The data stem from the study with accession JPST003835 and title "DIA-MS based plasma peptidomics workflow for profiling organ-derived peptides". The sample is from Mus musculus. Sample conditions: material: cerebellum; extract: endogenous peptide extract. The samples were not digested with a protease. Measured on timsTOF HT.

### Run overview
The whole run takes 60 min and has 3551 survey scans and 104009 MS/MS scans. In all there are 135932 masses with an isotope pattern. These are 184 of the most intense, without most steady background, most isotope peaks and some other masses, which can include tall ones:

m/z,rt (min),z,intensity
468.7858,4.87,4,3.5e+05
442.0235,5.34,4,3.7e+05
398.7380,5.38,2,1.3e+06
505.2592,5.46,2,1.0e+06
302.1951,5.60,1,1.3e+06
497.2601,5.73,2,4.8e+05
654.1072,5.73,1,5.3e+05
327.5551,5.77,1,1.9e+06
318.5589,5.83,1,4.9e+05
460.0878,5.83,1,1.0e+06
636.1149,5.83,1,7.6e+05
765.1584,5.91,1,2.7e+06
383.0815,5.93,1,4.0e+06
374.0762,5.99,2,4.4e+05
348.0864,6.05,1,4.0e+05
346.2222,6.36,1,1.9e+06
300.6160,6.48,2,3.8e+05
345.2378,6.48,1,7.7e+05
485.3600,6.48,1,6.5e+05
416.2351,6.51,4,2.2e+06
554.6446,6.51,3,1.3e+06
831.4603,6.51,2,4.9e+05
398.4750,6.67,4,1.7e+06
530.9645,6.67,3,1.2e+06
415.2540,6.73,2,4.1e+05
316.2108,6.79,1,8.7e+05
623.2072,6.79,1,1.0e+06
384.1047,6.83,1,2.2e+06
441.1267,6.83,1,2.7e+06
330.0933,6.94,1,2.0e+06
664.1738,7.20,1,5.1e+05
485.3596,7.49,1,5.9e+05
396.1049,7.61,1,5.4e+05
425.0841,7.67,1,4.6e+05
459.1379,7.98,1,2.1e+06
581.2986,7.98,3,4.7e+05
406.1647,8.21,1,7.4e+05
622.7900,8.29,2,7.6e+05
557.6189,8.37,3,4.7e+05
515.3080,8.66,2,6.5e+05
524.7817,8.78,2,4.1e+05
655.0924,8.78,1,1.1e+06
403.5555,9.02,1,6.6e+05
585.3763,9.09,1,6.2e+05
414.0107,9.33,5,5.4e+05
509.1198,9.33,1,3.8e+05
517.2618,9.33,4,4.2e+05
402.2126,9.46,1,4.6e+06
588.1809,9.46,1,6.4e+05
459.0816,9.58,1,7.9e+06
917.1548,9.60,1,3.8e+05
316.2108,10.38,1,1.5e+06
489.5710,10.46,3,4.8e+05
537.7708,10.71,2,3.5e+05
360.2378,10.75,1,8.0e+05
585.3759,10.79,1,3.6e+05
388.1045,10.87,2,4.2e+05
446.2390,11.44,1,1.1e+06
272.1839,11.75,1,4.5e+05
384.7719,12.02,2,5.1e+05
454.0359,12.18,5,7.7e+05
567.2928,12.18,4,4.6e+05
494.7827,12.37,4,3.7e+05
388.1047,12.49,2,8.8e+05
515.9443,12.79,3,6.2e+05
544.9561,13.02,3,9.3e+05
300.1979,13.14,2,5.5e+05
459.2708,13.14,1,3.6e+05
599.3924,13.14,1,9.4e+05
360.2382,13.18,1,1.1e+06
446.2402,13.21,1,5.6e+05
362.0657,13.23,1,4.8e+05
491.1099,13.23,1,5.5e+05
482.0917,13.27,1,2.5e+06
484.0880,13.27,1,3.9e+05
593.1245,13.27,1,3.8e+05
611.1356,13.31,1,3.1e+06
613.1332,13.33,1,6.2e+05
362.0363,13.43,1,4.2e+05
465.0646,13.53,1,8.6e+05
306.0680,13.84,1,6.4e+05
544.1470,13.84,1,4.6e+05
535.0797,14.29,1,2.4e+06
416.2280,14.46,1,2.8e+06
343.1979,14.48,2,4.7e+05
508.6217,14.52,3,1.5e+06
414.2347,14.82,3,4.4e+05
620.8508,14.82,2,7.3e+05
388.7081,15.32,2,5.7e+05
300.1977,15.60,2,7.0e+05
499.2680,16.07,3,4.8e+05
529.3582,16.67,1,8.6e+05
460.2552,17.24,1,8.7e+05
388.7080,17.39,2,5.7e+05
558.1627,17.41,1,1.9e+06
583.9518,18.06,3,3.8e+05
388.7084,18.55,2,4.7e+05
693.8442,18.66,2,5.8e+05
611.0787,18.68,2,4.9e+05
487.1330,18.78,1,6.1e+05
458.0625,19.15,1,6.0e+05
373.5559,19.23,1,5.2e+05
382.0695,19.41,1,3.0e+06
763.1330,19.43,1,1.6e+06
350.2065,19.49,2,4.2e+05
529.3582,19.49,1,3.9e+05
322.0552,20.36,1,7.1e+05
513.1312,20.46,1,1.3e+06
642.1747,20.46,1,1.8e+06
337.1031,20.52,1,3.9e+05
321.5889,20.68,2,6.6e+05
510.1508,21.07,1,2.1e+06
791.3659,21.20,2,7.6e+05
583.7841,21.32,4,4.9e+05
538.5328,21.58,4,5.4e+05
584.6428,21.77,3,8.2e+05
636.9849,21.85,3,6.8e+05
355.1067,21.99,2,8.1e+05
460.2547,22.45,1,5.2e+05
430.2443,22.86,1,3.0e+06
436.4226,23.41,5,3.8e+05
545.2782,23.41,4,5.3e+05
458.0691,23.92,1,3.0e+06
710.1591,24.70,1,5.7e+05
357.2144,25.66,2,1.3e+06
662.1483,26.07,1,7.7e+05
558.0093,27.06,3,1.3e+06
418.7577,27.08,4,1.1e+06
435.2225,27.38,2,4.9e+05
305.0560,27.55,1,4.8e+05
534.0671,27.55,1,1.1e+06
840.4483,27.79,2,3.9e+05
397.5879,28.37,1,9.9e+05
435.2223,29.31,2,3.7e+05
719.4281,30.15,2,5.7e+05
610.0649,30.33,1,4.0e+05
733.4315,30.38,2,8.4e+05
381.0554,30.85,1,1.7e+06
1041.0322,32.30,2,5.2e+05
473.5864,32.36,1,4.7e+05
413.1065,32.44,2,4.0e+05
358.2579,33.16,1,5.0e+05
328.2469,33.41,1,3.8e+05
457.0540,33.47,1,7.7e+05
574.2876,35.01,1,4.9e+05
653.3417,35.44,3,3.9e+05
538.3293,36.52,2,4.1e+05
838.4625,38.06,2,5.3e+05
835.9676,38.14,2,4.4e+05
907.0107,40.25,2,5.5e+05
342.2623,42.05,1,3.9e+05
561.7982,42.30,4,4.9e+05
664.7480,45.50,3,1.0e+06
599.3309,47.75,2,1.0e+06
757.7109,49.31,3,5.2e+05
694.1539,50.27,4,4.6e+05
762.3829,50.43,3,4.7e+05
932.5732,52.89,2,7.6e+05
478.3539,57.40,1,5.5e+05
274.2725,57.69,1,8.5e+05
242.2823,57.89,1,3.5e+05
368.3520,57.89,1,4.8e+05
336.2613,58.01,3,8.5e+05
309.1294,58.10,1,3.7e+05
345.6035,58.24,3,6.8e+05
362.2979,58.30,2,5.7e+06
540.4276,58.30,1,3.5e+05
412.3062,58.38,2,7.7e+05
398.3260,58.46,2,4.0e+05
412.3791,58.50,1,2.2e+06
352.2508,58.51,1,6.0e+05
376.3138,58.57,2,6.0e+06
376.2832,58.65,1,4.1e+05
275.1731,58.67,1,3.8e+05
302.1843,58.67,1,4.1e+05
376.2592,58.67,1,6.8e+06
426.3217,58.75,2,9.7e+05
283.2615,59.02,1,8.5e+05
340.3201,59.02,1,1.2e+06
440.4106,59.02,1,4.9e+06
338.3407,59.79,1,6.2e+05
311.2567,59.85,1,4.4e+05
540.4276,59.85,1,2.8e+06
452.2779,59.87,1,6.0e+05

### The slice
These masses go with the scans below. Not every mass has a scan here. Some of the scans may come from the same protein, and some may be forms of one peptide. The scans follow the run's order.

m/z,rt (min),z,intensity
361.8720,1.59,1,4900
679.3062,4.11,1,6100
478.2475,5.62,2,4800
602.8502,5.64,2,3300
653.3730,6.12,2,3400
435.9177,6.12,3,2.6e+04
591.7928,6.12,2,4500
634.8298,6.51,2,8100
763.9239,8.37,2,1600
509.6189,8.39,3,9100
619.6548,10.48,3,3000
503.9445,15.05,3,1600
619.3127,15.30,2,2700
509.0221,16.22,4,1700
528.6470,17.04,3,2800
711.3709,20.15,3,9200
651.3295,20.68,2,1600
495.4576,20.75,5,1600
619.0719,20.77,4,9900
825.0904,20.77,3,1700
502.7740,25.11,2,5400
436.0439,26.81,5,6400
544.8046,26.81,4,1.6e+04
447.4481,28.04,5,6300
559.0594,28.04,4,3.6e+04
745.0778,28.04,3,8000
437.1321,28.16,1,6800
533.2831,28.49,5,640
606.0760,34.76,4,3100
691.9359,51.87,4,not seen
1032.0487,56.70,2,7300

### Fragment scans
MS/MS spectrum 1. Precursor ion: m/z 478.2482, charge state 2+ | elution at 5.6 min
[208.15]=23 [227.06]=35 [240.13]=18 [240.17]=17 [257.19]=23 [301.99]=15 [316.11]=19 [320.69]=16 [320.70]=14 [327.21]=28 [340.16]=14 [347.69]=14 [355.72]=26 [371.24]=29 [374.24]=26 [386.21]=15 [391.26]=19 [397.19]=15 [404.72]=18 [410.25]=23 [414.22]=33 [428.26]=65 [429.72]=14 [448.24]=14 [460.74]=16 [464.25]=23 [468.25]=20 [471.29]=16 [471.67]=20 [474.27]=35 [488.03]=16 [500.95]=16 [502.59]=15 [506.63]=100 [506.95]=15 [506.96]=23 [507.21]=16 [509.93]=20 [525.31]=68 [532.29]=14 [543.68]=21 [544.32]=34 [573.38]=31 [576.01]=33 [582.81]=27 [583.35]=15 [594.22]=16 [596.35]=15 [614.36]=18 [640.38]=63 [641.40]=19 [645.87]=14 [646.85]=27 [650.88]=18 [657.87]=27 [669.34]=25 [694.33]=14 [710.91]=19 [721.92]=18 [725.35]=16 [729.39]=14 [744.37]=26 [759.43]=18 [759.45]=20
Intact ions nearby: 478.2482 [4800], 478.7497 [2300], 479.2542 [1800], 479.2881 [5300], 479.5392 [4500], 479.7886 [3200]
Top candidate: (ac)-SDAGGGKKPP
Certainty: low
Matched peaks: 640.38 is y7 | 227.06 is b2-H2O | 316.11 is b3 | 404.72 is y9-H2O++ | 320.69 is y7++ | 725.35 is b8-H2O | 583.35 is y6 | 347.69 is y8-NH3++

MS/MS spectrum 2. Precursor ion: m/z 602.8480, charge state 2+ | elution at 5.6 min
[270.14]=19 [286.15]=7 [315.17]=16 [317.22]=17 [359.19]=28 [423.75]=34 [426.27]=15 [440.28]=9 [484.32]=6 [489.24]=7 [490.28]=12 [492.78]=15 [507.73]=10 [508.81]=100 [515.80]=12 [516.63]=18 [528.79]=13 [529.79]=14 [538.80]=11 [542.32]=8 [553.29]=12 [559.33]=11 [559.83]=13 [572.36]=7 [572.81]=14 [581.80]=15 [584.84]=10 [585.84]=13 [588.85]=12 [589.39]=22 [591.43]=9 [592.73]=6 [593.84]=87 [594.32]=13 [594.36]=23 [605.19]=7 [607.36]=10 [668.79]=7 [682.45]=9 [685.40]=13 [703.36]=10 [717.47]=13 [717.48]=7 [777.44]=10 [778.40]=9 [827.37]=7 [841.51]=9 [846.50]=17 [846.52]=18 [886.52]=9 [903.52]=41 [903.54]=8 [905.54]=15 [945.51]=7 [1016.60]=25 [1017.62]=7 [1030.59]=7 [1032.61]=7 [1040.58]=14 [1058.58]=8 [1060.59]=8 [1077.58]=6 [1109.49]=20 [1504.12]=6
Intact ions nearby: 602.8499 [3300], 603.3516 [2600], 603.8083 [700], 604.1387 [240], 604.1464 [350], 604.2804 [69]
Top candidate: STLGEKSGKGLK
Certainty: very high
Matched peaks: 508.81 is y10++ | 593.84 is p-H2O++ | 903.52 is y9 | 423.75 is y8++ | 359.19 is b4 | 1016.60 is y10 | 846.50 is y8 | 317.22 is y3 | 315.17 is internal GEK | 1040.58 is b11-H2O | 529.79 is b11++ | 559.83 is y11++ 13C | 594.32 is p-NH3++ | 717.47 is y7 | 559.33 is y11++ | 703.36 is b7 | 886.52 is y9-NH3 | 1058.58 is b11 | 945.51 is b10

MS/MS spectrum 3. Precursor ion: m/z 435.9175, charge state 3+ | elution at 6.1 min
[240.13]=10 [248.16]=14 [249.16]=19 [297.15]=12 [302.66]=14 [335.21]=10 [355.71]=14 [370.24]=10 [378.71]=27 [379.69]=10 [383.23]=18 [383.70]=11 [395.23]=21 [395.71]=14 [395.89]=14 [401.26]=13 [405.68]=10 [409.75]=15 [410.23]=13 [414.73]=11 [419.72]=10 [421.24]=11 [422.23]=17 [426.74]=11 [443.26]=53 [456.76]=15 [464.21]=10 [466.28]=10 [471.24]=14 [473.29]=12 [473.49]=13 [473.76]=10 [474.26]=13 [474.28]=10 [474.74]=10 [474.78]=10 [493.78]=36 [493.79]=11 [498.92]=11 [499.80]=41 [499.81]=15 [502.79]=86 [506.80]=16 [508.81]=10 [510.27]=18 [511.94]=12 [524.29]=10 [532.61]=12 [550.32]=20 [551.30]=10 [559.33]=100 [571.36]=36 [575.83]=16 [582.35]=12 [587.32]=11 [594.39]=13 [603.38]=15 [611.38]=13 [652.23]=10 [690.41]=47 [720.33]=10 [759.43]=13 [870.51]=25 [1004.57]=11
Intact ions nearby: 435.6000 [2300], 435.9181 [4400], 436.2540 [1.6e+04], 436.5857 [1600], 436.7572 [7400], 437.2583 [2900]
Relative to scan 2, the neutral mass is about 101.05 Da heavier. Moved by the same mass, divided by the ion's charge: that scan's y8++ to 474.28 (y9++ here), y9 to 1004.57 (y10 here), y10++ to 559.33 (y11++ here).
Top candidate: STLGEKSGKGLKT
Certainty: very high
Matched peaks: 559.33 is y11++ | 502.79 is y10++ | 690.41 is y7 | 493.78 is y10-H2O++ | 550.32 is y11-H2O++ | 603.38 is y6 | 409.75 is y8++ | 248.16 is y2 | 1004.57 is y10 | 474.78 is y9++ 13C | 474.28 is y9++

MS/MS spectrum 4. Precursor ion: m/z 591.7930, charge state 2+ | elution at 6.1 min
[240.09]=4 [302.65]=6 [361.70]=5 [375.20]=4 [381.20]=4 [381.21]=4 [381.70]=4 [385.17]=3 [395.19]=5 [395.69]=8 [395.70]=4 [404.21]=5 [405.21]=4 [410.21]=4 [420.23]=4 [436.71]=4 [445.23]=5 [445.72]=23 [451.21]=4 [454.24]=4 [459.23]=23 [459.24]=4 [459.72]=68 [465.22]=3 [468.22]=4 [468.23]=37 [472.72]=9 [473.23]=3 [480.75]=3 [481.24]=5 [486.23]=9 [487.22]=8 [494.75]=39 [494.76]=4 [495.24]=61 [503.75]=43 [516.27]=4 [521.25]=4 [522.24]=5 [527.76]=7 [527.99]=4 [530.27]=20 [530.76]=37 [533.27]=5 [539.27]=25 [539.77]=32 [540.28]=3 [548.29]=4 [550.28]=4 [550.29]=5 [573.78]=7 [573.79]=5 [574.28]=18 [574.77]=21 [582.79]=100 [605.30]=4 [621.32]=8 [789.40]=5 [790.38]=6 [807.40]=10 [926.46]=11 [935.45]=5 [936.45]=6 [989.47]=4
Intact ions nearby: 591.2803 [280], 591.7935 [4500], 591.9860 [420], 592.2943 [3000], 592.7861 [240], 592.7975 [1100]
Top candidate: QQHRAWQAAS
Certainty: very high
Matched peaks: 582.79 is p-H2O++ | 459.72 is b7-NH3++ | 495.24 is b8-NH3++ | 503.75 is b8++ | 494.75 is b8-H2O++ | 468.23 is b7++ | 530.76 is b9-NH3++ | 539.77 is b9++ 13C | 539.27 is b9++ | 459.23 is b7-H2O++ | 530.27 is b9-H2O++ | 926.46 is y8 | 807.40 is b6 | 395.69 is b6-NH3++ | 621.32 is b5 | 527.76 is y9++ | 302.65 is b5-NH3++ | 790.38 is b6-NH3 | 936.45 is b7 13C | 935.45 is b7 | 789.40 is y7 | 395.19 is b6-H2O++ | 533.27 is b4-NH3 | 404.21 is b6++ | 550.28 is b4 | 989.47 is b8-NH3

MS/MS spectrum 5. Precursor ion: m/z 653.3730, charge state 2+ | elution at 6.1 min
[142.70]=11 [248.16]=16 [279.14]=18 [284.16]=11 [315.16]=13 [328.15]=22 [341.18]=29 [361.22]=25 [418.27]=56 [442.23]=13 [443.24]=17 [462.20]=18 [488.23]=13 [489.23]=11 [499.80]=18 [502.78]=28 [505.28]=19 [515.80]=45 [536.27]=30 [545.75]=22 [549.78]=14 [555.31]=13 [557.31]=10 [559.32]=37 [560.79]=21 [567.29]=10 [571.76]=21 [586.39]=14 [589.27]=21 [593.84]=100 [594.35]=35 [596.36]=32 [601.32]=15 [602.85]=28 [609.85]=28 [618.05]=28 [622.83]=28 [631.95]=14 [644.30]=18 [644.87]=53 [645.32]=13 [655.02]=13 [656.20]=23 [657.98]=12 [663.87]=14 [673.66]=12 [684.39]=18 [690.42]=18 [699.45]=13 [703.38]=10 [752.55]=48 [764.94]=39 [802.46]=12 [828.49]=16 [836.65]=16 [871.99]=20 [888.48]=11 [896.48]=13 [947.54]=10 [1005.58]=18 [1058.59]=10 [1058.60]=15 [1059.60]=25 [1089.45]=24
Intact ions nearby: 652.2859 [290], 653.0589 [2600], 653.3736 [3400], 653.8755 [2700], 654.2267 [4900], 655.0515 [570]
The same neutral mass as scan 3, in a different charge state and at about the same time. The peaks in common include that scan's y2, y7, y10++ and y11++.
Top candidate: STLGEKSGKGLKT
Certainty: very high
Matched peaks: 593.84 is b12++ | 418.27 is y4 | 644.87 is p-NH3++ | 559.32 is y11++ | 341.18 is b4-H2O | 609.85 is y12++ | 502.78 is y10++ | 690.42 is y7 | 248.16 is y2 | 488.23 is b5 | 284.16 is b3-H2O | 888.48 is b9 | 947.54 is y9 | 1058.59 is b11

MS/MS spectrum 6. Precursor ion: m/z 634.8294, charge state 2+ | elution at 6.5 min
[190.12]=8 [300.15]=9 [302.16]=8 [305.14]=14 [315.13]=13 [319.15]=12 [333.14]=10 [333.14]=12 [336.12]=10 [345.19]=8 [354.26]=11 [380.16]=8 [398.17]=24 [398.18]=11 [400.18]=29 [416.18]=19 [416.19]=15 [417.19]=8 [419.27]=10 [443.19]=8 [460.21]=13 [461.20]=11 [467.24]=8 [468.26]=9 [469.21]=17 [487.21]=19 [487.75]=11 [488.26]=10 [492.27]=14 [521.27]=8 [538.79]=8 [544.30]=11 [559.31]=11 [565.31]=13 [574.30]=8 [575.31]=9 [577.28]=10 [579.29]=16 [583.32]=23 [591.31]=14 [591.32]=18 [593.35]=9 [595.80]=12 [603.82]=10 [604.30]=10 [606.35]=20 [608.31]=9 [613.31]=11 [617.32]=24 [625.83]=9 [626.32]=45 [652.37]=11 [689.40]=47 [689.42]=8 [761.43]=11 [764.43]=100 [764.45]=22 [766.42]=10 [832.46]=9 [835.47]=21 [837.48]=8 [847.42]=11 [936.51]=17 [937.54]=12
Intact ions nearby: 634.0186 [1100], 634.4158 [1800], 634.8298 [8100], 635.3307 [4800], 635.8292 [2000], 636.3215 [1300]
Top candidate: SSGTTAPKKTSFG
Certainty: high
Matched peaks: 764.43 is y7 | 689.40 is internal PKKTSF | 626.32 is p-NH3++ | 835.47 is y8 | 416.18 is b5-H2O | 487.21 is b6-H2O | 936.51 is y9 | 591.31 is y12++ | 315.13 is b4-H2O | 333.14 is b4 | 625.83 is p-H2O++ | 538.79 is y11-H2O++ | 521.27 is y5-H2O

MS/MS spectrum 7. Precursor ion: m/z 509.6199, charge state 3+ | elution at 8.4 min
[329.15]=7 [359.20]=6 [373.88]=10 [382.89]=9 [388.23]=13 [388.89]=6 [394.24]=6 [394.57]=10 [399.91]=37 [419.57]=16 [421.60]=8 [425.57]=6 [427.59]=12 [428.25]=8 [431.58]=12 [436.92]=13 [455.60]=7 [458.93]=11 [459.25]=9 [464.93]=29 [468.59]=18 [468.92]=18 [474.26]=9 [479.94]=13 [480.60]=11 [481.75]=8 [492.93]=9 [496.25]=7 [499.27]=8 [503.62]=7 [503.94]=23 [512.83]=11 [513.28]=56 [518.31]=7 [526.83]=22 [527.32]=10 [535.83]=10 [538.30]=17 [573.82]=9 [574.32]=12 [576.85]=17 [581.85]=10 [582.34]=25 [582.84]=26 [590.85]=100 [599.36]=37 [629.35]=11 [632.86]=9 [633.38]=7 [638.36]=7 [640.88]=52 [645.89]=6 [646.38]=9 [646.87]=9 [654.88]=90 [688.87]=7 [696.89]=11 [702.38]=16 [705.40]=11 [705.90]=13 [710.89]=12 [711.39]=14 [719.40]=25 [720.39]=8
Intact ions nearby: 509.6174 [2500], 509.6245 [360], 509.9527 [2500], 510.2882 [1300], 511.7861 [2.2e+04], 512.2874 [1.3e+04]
Top candidate: QIRDLKRAAQQEA
Certainty: high
Matched peaks: 590.85 is b10++ | 654.88 is b11++ | 513.28 is b4 | 719.40 is b12++ | 582.34 is b10-NH3++ | 503.94 is p-NH3+++ | 711.39 is b12-NH3++ 13C | 710.89 is b12-NH3++ | 581.85 is b10-H2O++ | 499.27 is y9-NH3++ | 503.62 is p-H2O+++ | 329.15 is y3-H2O | 518.31 is b9-NH3++

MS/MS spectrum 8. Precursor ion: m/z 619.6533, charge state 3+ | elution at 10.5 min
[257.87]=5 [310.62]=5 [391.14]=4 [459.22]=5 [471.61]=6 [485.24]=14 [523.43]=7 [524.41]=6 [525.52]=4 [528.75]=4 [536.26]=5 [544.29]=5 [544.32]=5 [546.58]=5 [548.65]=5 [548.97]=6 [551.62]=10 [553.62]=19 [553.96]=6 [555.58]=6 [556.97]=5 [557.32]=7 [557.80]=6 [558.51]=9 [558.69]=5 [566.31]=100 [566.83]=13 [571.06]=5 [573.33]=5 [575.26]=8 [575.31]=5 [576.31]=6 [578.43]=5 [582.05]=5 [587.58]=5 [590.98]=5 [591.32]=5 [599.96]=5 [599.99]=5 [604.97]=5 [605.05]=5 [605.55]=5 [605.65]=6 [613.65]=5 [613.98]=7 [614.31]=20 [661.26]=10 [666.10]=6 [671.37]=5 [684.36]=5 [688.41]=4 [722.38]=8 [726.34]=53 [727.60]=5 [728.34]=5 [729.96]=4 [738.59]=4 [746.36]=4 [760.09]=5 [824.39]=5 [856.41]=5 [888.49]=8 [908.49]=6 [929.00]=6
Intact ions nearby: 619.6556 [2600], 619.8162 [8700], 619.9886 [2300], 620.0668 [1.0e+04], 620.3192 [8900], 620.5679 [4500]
Top candidate: REEPVDSRTPVTERVS
Certainty: high
Matched peaks: 566.31 is y10++ | 726.34 is b6 | 485.24 is b8++ | 888.49 is y8 | 613.98 is p-NH3+++ | 557.32 is y10-H2O++ | 557.80 is y10-NH3++ | 613.65 is p-H2O+++ | 684.36 is b12++ | 591.32 is y5

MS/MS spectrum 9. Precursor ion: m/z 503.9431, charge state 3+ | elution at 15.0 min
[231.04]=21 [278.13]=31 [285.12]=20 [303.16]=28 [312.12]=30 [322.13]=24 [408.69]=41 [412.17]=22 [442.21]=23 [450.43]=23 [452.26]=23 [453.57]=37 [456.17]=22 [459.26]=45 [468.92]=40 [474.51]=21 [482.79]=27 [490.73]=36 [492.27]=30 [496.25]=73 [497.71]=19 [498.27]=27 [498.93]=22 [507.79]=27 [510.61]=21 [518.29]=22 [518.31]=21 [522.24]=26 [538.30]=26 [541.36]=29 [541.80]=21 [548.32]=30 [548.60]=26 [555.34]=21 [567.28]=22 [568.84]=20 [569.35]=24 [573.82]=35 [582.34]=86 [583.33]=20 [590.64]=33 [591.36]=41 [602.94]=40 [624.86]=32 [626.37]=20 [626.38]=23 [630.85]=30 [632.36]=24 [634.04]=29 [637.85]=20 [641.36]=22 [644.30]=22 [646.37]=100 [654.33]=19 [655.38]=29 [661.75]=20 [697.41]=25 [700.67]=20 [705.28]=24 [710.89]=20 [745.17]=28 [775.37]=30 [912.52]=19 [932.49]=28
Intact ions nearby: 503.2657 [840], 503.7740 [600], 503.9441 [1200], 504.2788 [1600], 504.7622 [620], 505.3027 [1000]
Compared with scan 7, the neutral mass is about 17.03 Da lighter. Moved by the same mass, divided by the ion's charge: that scan's b4 to 496.25, b10++ to 582.34, b11++ to 646.37, b12++ to 710.89.
Top candidate: (pyro)-QIRDLKRAAQQEA
Certainty: very high
Matched peaks: 646.37 is b11++ | 582.34 is b10++ | 496.25 is b4 | 573.82 is b10-NH3++ | 482.79 is b8++ | 498.27 is p-NH3+++ | 507.79 is y9++ | 518.31 is b9++ | 637.85 is b11-NH3++ | 710.89 is b12++

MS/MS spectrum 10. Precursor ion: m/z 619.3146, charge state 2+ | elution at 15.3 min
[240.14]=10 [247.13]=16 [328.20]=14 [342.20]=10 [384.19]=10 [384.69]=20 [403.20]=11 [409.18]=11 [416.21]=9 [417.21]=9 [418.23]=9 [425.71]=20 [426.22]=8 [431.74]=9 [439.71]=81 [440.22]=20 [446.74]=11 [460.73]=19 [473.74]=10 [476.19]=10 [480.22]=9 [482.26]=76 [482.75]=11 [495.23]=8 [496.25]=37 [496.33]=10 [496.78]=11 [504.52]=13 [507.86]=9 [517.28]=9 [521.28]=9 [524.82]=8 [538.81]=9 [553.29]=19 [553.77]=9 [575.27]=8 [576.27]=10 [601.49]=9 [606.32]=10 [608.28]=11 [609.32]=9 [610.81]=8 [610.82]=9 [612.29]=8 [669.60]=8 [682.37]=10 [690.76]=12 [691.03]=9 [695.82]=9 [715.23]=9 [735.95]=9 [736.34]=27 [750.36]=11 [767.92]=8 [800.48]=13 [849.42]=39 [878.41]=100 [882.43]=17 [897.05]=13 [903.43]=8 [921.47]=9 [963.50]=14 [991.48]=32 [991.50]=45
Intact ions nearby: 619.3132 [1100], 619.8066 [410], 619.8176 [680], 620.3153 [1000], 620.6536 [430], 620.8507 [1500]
Top candidate: AAGGVEHQQLLD
Certainty: high
Matched peaks: 878.41 is b9 | 439.71 is b9++ | 482.26 is y8-H2O++ | 991.50 is b10 | 496.25 is b10++ | 882.43 is y7 | 247.13 is y2 | 963.50 is y8-H2O | 482.75 is y8-NH3++ | 750.36 is b8 | 342.20 is y3-H2O | 610.81 is p-NH3++ | 575.27 is y11-NH3++

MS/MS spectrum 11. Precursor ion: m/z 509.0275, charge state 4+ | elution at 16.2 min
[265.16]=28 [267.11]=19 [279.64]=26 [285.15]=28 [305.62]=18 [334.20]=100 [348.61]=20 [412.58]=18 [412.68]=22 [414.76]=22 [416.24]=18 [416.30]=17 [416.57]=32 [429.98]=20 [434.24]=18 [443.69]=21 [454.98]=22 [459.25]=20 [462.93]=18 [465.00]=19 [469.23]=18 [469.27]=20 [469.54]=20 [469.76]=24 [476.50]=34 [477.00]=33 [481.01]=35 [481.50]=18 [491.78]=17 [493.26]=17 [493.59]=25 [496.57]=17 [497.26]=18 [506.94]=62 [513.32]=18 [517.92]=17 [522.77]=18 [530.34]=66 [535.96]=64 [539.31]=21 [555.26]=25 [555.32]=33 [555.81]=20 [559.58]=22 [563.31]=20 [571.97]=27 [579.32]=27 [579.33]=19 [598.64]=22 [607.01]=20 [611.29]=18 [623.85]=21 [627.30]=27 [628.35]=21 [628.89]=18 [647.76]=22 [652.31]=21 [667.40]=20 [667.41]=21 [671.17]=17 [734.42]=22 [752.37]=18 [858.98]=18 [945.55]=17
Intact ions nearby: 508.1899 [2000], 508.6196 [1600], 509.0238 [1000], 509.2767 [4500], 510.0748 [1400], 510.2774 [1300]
Top candidate: (ac)-AWKSGGASHSELIHNLRK
Certainty: high
Matched peaks: 334.20 is y5++ | 530.34 is y4 | 535.96 is y15+++ | 506.94 is y14+++ | 555.32 is y9++ | 627.30 is b12++ | 555.26 is b5-NH3 | 623.85 is y10++ | 667.40 is y5 | 497.26 is b4-H2O | 752.37 is b14++ | 513.32 is y4-NH3 | 434.24 is y16++++ | 611.29 is b6-H2O | 416.24 is y10+++ | 416.30 is y3

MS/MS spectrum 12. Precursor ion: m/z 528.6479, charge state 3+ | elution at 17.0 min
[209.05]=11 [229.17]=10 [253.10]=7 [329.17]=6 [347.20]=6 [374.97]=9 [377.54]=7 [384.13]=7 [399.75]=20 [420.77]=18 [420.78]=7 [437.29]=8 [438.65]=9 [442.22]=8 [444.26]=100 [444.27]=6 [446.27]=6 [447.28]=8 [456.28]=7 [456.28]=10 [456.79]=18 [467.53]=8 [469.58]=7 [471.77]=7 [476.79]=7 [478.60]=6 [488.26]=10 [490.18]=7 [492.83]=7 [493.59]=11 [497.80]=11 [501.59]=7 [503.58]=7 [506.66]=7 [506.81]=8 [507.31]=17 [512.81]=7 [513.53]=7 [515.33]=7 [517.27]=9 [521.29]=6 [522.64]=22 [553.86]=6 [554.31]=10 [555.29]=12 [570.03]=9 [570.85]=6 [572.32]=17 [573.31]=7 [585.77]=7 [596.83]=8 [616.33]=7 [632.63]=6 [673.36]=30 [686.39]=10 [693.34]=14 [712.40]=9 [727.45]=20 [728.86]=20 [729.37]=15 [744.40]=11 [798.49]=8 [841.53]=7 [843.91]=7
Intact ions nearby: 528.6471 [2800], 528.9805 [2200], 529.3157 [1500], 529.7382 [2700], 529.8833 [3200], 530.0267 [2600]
Top candidate: SKRLLELATQPART
Certainty: high
Matched peaks: 444.26 is y4 | 673.36 is y6 | 522.64 is p-H2O+++ | 727.45 is b6 | 420.77 is b7++ | 572.32 is y5 | 555.29 is y5-NH3 | 497.80 is b9-H2O++ | 744.40 is y7 | 554.31 is y5-H2O | 456.28 is b8++ | 447.28 is b8-H2O++ | 506.81 is b9++ | 347.20 is y3

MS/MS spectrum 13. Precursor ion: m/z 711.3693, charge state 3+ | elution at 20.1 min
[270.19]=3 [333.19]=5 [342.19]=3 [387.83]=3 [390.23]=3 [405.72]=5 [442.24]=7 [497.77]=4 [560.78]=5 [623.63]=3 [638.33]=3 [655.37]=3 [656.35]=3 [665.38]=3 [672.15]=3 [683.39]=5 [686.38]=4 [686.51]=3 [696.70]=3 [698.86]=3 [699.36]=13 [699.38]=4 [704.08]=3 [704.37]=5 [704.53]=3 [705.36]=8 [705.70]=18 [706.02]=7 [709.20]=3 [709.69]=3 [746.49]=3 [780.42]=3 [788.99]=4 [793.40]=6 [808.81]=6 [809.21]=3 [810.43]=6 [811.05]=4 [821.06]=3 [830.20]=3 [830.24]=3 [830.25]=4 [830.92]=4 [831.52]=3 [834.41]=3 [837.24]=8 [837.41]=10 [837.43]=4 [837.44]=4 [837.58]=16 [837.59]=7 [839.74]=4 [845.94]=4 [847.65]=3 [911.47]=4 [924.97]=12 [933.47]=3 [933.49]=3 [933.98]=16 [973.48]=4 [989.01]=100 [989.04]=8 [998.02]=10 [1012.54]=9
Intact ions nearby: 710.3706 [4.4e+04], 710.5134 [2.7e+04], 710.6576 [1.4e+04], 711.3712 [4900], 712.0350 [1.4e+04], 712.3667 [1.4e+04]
Top candidate: RIPQSTLSEFYPRDSAKH
Certainty: high
Matched peaks: 989.01 is b17++ | 705.70 is p-NH3+++ | 924.97 is b16++ | 837.41 is b14-NH3++ | 1012.54 is b9 | 705.36 is p-H2O+++ | 442.24 is y4 | 793.40 is y7-NH3 | 810.43 is y7 | 683.39 is b6 | 405.72 is y7++ | 560.78 is y9++ | 333.19 is b6-H2O++ | 973.48 is y8 | 497.77 is b9-H2O++ | 845.94 is b14++ | 342.19 is b6++ | 270.19 is b2 | 665.38 is b6-H2O

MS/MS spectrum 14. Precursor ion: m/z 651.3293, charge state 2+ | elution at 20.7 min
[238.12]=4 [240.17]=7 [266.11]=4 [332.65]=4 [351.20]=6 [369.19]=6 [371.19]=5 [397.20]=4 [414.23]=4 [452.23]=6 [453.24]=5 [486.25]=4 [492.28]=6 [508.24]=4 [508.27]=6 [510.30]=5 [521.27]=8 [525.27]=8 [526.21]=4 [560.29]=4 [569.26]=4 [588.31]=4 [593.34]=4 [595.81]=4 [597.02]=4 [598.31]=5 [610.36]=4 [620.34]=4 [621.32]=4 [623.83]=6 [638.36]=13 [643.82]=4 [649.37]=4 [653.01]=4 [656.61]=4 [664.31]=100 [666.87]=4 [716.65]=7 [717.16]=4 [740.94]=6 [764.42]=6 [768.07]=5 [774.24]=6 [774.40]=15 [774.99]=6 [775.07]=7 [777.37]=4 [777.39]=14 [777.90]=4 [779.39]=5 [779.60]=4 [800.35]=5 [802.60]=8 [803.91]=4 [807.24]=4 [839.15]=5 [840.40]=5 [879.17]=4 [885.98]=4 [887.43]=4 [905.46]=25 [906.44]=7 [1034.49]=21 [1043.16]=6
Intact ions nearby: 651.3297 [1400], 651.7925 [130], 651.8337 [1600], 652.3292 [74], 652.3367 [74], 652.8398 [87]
Top candidate: GPIEQLPDYNR
Certainty: very high
Matched peaks: 664.31 is y5 | 905.46 is y7 | 1034.49 is y8 | 777.39 is y6 | 638.36 is b6 | 525.27 is b5 | 240.17 is a3 | 452.23 is y3 | 371.19 is internal IEQ | 453.24 is y7++ | 887.43 is y7-H2O | 397.20 is b4 | 508.24 is b5-NH3 | 621.32 is b6-NH3 | 332.65 is y5++ | 620.34 is b6-H2O

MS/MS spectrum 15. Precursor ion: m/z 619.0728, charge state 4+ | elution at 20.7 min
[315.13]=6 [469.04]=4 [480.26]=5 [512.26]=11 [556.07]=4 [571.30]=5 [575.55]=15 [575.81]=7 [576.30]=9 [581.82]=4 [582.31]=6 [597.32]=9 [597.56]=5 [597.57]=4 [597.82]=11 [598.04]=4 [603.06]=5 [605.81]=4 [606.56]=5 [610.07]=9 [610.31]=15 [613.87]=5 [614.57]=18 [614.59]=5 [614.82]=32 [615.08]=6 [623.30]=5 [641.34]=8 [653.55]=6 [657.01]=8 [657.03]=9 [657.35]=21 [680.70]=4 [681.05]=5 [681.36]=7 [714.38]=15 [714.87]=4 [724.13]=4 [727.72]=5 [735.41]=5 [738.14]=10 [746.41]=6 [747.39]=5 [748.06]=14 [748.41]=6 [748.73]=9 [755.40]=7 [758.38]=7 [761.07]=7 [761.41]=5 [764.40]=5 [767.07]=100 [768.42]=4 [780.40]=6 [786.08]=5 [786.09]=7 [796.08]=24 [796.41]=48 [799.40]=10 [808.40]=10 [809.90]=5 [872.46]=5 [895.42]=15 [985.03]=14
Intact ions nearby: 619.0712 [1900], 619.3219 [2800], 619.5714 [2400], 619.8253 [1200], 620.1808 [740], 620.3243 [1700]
Top candidate: SSGTTAPKKTSFGSLKDEDRIFT
Certainty: very high
Matched peaks: 767.07 is y21+++ | 796.41 is y22+++ 13C | 614.82 is p-NH3++++ | 796.08 is y22+++ | 614.57 is p-H2O++++ | 575.55 is y21++++ | 895.42 is y7 | 714.38 is y19+++ | 985.03 is y17++ | 748.06 is y20+++ | 512.26 is y8++ | 597.82 is b12++ 13C | 799.40 is y14-H2O++ | 808.40 is y14++ | 597.32 is b12++ | 657.01 is y17+++ | 575.81 is y21++++ 13C | 780.40 is y6 | 315.13 is b4-H2O | 872.46 is y15++ | 480.26 is b10++ | 680.70 is y18+++

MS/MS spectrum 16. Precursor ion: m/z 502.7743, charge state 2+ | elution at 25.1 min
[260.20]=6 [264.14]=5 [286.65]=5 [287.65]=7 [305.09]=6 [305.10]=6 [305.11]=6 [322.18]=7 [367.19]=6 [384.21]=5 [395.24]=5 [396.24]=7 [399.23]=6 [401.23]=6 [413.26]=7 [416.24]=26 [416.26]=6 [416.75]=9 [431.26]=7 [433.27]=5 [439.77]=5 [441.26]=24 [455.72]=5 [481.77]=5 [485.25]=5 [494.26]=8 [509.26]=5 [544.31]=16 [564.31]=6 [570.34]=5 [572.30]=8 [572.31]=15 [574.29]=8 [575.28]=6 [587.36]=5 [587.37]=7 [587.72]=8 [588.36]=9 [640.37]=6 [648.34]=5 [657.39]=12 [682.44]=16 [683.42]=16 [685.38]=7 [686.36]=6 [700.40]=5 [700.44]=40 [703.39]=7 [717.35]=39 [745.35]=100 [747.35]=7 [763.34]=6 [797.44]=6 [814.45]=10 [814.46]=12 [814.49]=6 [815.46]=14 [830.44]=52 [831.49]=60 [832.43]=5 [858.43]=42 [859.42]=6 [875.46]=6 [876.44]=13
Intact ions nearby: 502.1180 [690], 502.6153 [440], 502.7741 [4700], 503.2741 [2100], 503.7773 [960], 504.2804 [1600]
Top candidate: (ac)-MMLRGNLK
Certainty: very high
Matched peaks: 745.35 is b6 | 831.49 is y7 | 830.44 is a7 | 858.43 is b7 | 700.44 is y6 | 717.35 is a6 | 416.24 is y7++ | 441.26 is internal LRGN | 683.42 is y6-NH3 | 814.46 is y7-NH3 | 574.29 is b4 | 494.26 is p-NH3++ | 287.65 is b4++ | 431.26 is y4 | 260.20 is y2 | 401.23 is internal MLR | 305.10 is b2 | 570.34 is y5-NH3 | 587.36 is y5

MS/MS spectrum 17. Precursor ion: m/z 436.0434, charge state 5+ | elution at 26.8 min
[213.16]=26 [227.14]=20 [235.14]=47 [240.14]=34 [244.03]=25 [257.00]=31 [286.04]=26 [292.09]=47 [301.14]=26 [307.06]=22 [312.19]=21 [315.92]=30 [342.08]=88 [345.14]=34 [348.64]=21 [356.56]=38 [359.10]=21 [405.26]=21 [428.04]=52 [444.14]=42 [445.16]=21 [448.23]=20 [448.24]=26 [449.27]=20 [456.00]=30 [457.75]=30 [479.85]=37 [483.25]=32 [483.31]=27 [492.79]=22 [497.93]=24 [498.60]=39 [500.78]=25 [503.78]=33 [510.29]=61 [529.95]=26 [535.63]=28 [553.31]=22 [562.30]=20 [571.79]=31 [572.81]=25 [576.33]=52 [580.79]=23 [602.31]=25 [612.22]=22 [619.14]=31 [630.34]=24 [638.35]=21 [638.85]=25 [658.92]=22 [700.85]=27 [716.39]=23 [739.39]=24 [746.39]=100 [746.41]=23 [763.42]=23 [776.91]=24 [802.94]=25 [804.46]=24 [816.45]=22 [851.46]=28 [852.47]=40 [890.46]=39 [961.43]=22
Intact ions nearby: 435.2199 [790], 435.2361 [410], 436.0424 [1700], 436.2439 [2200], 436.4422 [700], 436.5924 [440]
Top candidate: VIYVPLTDKEKQWSRWK
Certainty: high
Matched peaks: 746.39 is y11++ | 576.33 is y4 | 890.46 is y6 | 535.63 is y12+++ | 851.46 is y13++ | 213.16 is b2 | 500.78 is y7-H2O++ | 802.94 is y12++ | 638.85 is y9++ 13C | 497.93 is y11+++ | 638.35 is y9++

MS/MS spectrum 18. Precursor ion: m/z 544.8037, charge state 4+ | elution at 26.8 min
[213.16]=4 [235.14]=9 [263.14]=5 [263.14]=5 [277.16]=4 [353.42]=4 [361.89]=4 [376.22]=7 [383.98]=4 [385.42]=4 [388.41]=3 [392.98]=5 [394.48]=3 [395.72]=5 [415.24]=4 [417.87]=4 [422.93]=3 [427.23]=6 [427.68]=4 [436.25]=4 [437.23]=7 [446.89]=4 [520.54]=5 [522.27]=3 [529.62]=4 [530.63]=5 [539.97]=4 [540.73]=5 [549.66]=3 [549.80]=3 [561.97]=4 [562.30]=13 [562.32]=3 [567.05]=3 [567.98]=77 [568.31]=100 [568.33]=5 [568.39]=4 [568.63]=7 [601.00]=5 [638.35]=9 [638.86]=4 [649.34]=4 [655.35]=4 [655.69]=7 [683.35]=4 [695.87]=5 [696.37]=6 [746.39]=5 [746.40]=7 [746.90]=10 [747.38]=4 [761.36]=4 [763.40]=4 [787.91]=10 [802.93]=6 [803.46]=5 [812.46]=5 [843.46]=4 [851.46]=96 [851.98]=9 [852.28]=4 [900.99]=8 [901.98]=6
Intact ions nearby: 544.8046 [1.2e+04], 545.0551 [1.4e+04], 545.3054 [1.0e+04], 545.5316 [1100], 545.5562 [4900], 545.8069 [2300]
Same neutral mass as scan 17, at another charge and at about the same time. Recurring here: scan 17's b2, y9++, y11++, y12++ and y13++.
Top candidate: VIYVPLTDKEKQWSRWK
Certainty: high
Matched peaks: 568.31 is y13+++ 13C | 851.46 is y13++ | 567.98 is y13+++ | 638.35 is y9++ | 900.99 is y14++ | 376.22 is b3 | 437.23 is y6-NH3++ | 655.69 is y15+++ 13C | 696.37 is y10++ 13C | 802.93 is y12++ | 695.87 is y10++ | 746.39 is y11++ | 601.00 is y14+++ | 655.35 is y15+++ | 213.16 is b2

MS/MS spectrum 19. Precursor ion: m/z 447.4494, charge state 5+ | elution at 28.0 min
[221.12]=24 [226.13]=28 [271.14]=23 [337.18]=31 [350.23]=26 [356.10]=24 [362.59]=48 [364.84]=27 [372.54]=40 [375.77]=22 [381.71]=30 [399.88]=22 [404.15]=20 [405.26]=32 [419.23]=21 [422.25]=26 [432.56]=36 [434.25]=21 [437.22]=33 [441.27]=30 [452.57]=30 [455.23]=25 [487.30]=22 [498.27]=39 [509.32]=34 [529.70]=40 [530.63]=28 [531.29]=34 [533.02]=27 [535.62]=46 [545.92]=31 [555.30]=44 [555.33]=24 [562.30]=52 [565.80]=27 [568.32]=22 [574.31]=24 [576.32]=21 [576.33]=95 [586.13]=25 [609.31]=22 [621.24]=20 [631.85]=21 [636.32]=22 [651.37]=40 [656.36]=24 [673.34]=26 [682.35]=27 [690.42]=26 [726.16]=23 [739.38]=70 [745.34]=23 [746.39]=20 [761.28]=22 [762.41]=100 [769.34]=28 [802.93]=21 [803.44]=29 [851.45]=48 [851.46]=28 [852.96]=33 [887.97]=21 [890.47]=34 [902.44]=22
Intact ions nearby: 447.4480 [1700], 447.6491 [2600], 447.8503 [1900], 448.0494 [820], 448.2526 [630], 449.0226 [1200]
Compared with scan 18, this peptide measures about 57.02 Da heavier. Shared peaks include scan 18's y11++, y12++ and y13++.
Top candidate: GVIYVPLTDKEKQWSRWK
Certainty: high
Matched peaks: 762.41 is y5 | 576.33 is y4 | 851.45 is y13++ | 535.62 is y12+++ | 890.47 is y6 | 437.22 is y6-NH3++ | 381.71 is y5++ | 565.80 is y8-NH3++ | 574.31 is y8++ | 802.93 is y12++ | 746.39 is y11++

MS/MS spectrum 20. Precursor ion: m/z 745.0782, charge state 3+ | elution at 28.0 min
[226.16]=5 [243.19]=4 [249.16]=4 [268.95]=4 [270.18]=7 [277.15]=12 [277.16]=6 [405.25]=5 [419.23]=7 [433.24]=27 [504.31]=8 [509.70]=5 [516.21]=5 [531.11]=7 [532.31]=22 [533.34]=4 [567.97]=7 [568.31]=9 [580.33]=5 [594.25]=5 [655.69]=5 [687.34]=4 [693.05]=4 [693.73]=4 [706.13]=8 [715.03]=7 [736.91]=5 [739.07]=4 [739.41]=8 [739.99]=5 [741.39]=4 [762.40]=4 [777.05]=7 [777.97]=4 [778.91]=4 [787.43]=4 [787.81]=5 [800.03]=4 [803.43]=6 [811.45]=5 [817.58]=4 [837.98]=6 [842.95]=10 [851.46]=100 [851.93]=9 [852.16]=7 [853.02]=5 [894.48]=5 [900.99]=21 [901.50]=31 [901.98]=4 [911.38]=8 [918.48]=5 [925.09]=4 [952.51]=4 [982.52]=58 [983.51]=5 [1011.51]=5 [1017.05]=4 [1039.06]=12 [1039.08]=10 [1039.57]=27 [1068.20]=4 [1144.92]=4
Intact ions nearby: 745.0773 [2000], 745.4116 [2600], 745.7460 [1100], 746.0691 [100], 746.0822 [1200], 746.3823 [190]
Relative to scan 18, this peptide measures about 57.03 Da heavier. Shared peaks include scan 18's y13++ and y14++. Shifted by that mass: scan 18's b2 to 270.18 (b3 here), b3 to 433.24 (b4 here).
Top candidate: GVIYVPLTDKEKQWSRWK
Certainty: high
Matched peaks: 851.46 is y13++ | 982.52 is y15++ | 901.50 is y14++ 13C | 433.24 is b4 | 1039.57 is y16++ 13C | 532.31 is b5 | 900.99 is y14++ | 1039.06 is y16++ | 504.31 is a5 | 739.41 is p-NH3+++ | 270.18 is b3 | 405.25 is a4 | 739.07 is p-H2O+++ | 693.05 is y16+++ | 762.40 is y5

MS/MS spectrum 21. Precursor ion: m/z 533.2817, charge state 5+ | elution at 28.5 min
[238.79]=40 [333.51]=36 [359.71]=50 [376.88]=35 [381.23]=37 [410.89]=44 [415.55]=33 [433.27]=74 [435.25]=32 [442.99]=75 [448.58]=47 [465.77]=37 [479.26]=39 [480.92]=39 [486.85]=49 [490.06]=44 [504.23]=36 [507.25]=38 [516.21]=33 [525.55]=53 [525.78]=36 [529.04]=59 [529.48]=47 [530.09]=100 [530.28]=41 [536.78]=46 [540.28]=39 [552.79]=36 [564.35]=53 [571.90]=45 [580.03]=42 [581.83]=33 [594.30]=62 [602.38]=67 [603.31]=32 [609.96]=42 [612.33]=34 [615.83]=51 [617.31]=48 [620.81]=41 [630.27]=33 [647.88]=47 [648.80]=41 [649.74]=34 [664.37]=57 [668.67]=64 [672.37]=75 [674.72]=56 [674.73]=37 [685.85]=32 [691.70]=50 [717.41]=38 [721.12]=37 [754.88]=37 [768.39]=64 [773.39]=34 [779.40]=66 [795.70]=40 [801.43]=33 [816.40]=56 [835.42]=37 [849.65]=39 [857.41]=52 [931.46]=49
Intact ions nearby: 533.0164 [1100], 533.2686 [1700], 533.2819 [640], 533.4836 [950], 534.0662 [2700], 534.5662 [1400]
Top candidate: SLKDEDRIFTNLYGRHDWRLK
Certainty: high
Matched peaks: 672.37 is y10++ | 602.38 is y4 | 594.30 is b10-H2O++ | 615.83 is y9++ | 448.58 is y10+++ | 410.89 is y9+++ | 479.26 is b8++ | 717.41 is y5 | 525.78 is y8-NH3++ | 552.79 is b9++ | 603.31 is b10++

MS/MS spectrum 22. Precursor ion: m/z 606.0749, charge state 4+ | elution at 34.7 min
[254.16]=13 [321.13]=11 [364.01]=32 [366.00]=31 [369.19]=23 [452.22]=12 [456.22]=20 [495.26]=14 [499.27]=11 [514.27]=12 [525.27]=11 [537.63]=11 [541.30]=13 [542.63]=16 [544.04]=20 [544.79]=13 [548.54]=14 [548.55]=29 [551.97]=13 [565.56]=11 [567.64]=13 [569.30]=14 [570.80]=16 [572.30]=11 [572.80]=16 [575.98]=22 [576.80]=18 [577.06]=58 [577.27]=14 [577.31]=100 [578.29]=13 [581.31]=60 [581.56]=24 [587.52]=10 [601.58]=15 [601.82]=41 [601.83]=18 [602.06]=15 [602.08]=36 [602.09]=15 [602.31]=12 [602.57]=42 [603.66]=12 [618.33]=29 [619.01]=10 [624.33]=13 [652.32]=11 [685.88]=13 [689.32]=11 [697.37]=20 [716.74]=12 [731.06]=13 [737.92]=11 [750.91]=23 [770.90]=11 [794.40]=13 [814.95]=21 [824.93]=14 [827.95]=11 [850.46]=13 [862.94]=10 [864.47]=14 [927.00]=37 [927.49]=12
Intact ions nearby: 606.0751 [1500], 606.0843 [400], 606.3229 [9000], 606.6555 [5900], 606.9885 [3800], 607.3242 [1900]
Top candidate: YGRFQAAKELRGYLAQLSHNV
Certainty: high
Matched peaks: 601.82 is p-NH3++++ | 927.00 is b16++ | 602.08 is p-NH3++++ 13C | 618.33 is b16+++ | 369.19 is y3 | 697.37 is y6 | 456.22 is y4 | 601.83 is p-H2O++++ 13C | 601.58 is p-H2O++++ | 569.30 is y5 | 864.47 is y8-NH3 | 551.97 is b14+++ | 794.40 is b7 | 685.88 is y12++ | 514.27 is b13+++ | 452.22 is internal LSHN | 652.32 is b5 | 770.90 is b13++

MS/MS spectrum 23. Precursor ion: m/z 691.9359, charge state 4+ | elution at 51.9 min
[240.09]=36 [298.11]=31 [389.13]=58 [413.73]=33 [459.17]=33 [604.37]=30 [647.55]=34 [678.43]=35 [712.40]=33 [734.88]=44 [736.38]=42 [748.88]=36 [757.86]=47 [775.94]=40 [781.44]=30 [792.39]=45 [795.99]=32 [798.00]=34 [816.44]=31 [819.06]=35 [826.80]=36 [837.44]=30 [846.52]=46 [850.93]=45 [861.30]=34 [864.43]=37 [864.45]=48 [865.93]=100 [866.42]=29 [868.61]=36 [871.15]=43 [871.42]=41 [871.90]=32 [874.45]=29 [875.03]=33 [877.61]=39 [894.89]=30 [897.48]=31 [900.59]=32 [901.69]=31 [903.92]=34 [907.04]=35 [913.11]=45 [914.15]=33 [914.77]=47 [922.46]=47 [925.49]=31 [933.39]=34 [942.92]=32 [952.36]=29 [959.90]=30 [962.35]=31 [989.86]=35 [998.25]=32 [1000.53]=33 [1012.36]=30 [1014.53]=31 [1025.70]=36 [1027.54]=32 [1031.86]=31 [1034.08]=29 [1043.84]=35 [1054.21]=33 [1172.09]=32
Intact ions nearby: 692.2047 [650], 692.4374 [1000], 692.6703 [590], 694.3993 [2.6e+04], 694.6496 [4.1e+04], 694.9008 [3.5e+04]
Top candidate: not identified

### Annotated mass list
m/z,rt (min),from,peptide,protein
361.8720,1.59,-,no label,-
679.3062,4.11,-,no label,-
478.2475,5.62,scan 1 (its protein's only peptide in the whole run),(ac)-SDAGGGKKPP (uncertain),"Tef, if the peptide is right (rests on one peptide)"
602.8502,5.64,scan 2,STLGEKSGKGLK,Mecp2
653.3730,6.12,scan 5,STLGEKSGKGLKT,Mecp2
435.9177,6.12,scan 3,STLGEKSGKGLKT,Mecp2
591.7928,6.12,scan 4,QQHRAWQAAS,Ndufv1
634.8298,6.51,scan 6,SSGTTAPKKTSFG,Ndufv1
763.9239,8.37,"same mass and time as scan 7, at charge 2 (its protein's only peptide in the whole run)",QIRDLKRAAQQEA,Cab39 (rests on one peptide)
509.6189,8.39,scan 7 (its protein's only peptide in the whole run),QIRDLKRAAQQEA,Cab39 (rests on one peptide)
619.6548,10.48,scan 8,REEPVDSRTPVTERVS,Mecp2
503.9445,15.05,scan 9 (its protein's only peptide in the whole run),(pyro)-QIRDLKRAAQQEA,Cab39 (rests on one peptide)
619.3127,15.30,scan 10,AAGGVEHQQLLD,Uqcrc1
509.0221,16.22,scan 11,(ac)-AWKSGGASHSELIHNLRK,Pcmt1
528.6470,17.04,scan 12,SKRLLELATQPART,Tmem192
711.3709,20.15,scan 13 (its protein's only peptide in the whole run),RIPQSTLSEFYPRDSAKH,Atp6v1b2 (rests on one peptide)
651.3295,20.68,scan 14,GPIEQLPDYNR,Uqcrc1
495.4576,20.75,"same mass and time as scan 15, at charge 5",SSGTTAPKKTSFGSLKDEDRIFT,Ndufv1
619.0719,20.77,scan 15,SSGTTAPKKTSFGSLKDEDRIFT,Ndufv1
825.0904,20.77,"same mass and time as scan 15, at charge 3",SSGTTAPKKTSFGSLKDEDRIFT,Ndufv1
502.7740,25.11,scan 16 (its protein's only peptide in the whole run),(ac)-MMLRGNLK,Pspc1 (rests on one peptide)
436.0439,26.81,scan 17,VIYVPLTDKEKQWSRWK,Pcmt1
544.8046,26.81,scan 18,VIYVPLTDKEKQWSRWK,Pcmt1
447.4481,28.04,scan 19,GVIYVPLTDKEKQWSRWK,Pcmt1
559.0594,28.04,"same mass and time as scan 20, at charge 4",GVIYVPLTDKEKQWSRWK,Pcmt1
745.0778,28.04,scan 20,GVIYVPLTDKEKQWSRWK,Pcmt1
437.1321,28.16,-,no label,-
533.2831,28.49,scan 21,SLKDEDRIFTNLYGRHDWRLK,Ndufv1
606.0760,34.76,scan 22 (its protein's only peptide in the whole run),YGRFQAAKELRGYLAQLSHNV,Dipk2a (rests on one peptide)
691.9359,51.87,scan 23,no label,-
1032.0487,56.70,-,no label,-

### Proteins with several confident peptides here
- Scans 2, 3, 5 and 8: 3 peptides of Methyl-CpG-binding protein 2 (Mecp2, Q9Z2D6). These scans cover residues 326-338 and 469-484 of its 484 residues.
- Scans 4, 6, 15 and 21: 4 peptides of NADH dehydrogenase [ubiquinone] flavoprotein 1, mitochondrial (Ndufv1, Q91YT0). These scans cover residues 21-54 and 455-464 of its 464 residues.
- Scans 10 and 14: 2 peptides of Cytochrome b-c1 complex subunit 1, mitochondrial (Uqcrc1, Q9CZ13). These scans cover residues 233-244 and 460-470 of its 480 residues.
- Scans 11, 17, 18, 19 and 20: 3 peptides of Protein-L-isoaspartate(D-aspartate) O-methyltransferase (Pcmt1, P23506). These scans cover residues 2-19 and 210-227 of its 227 residues.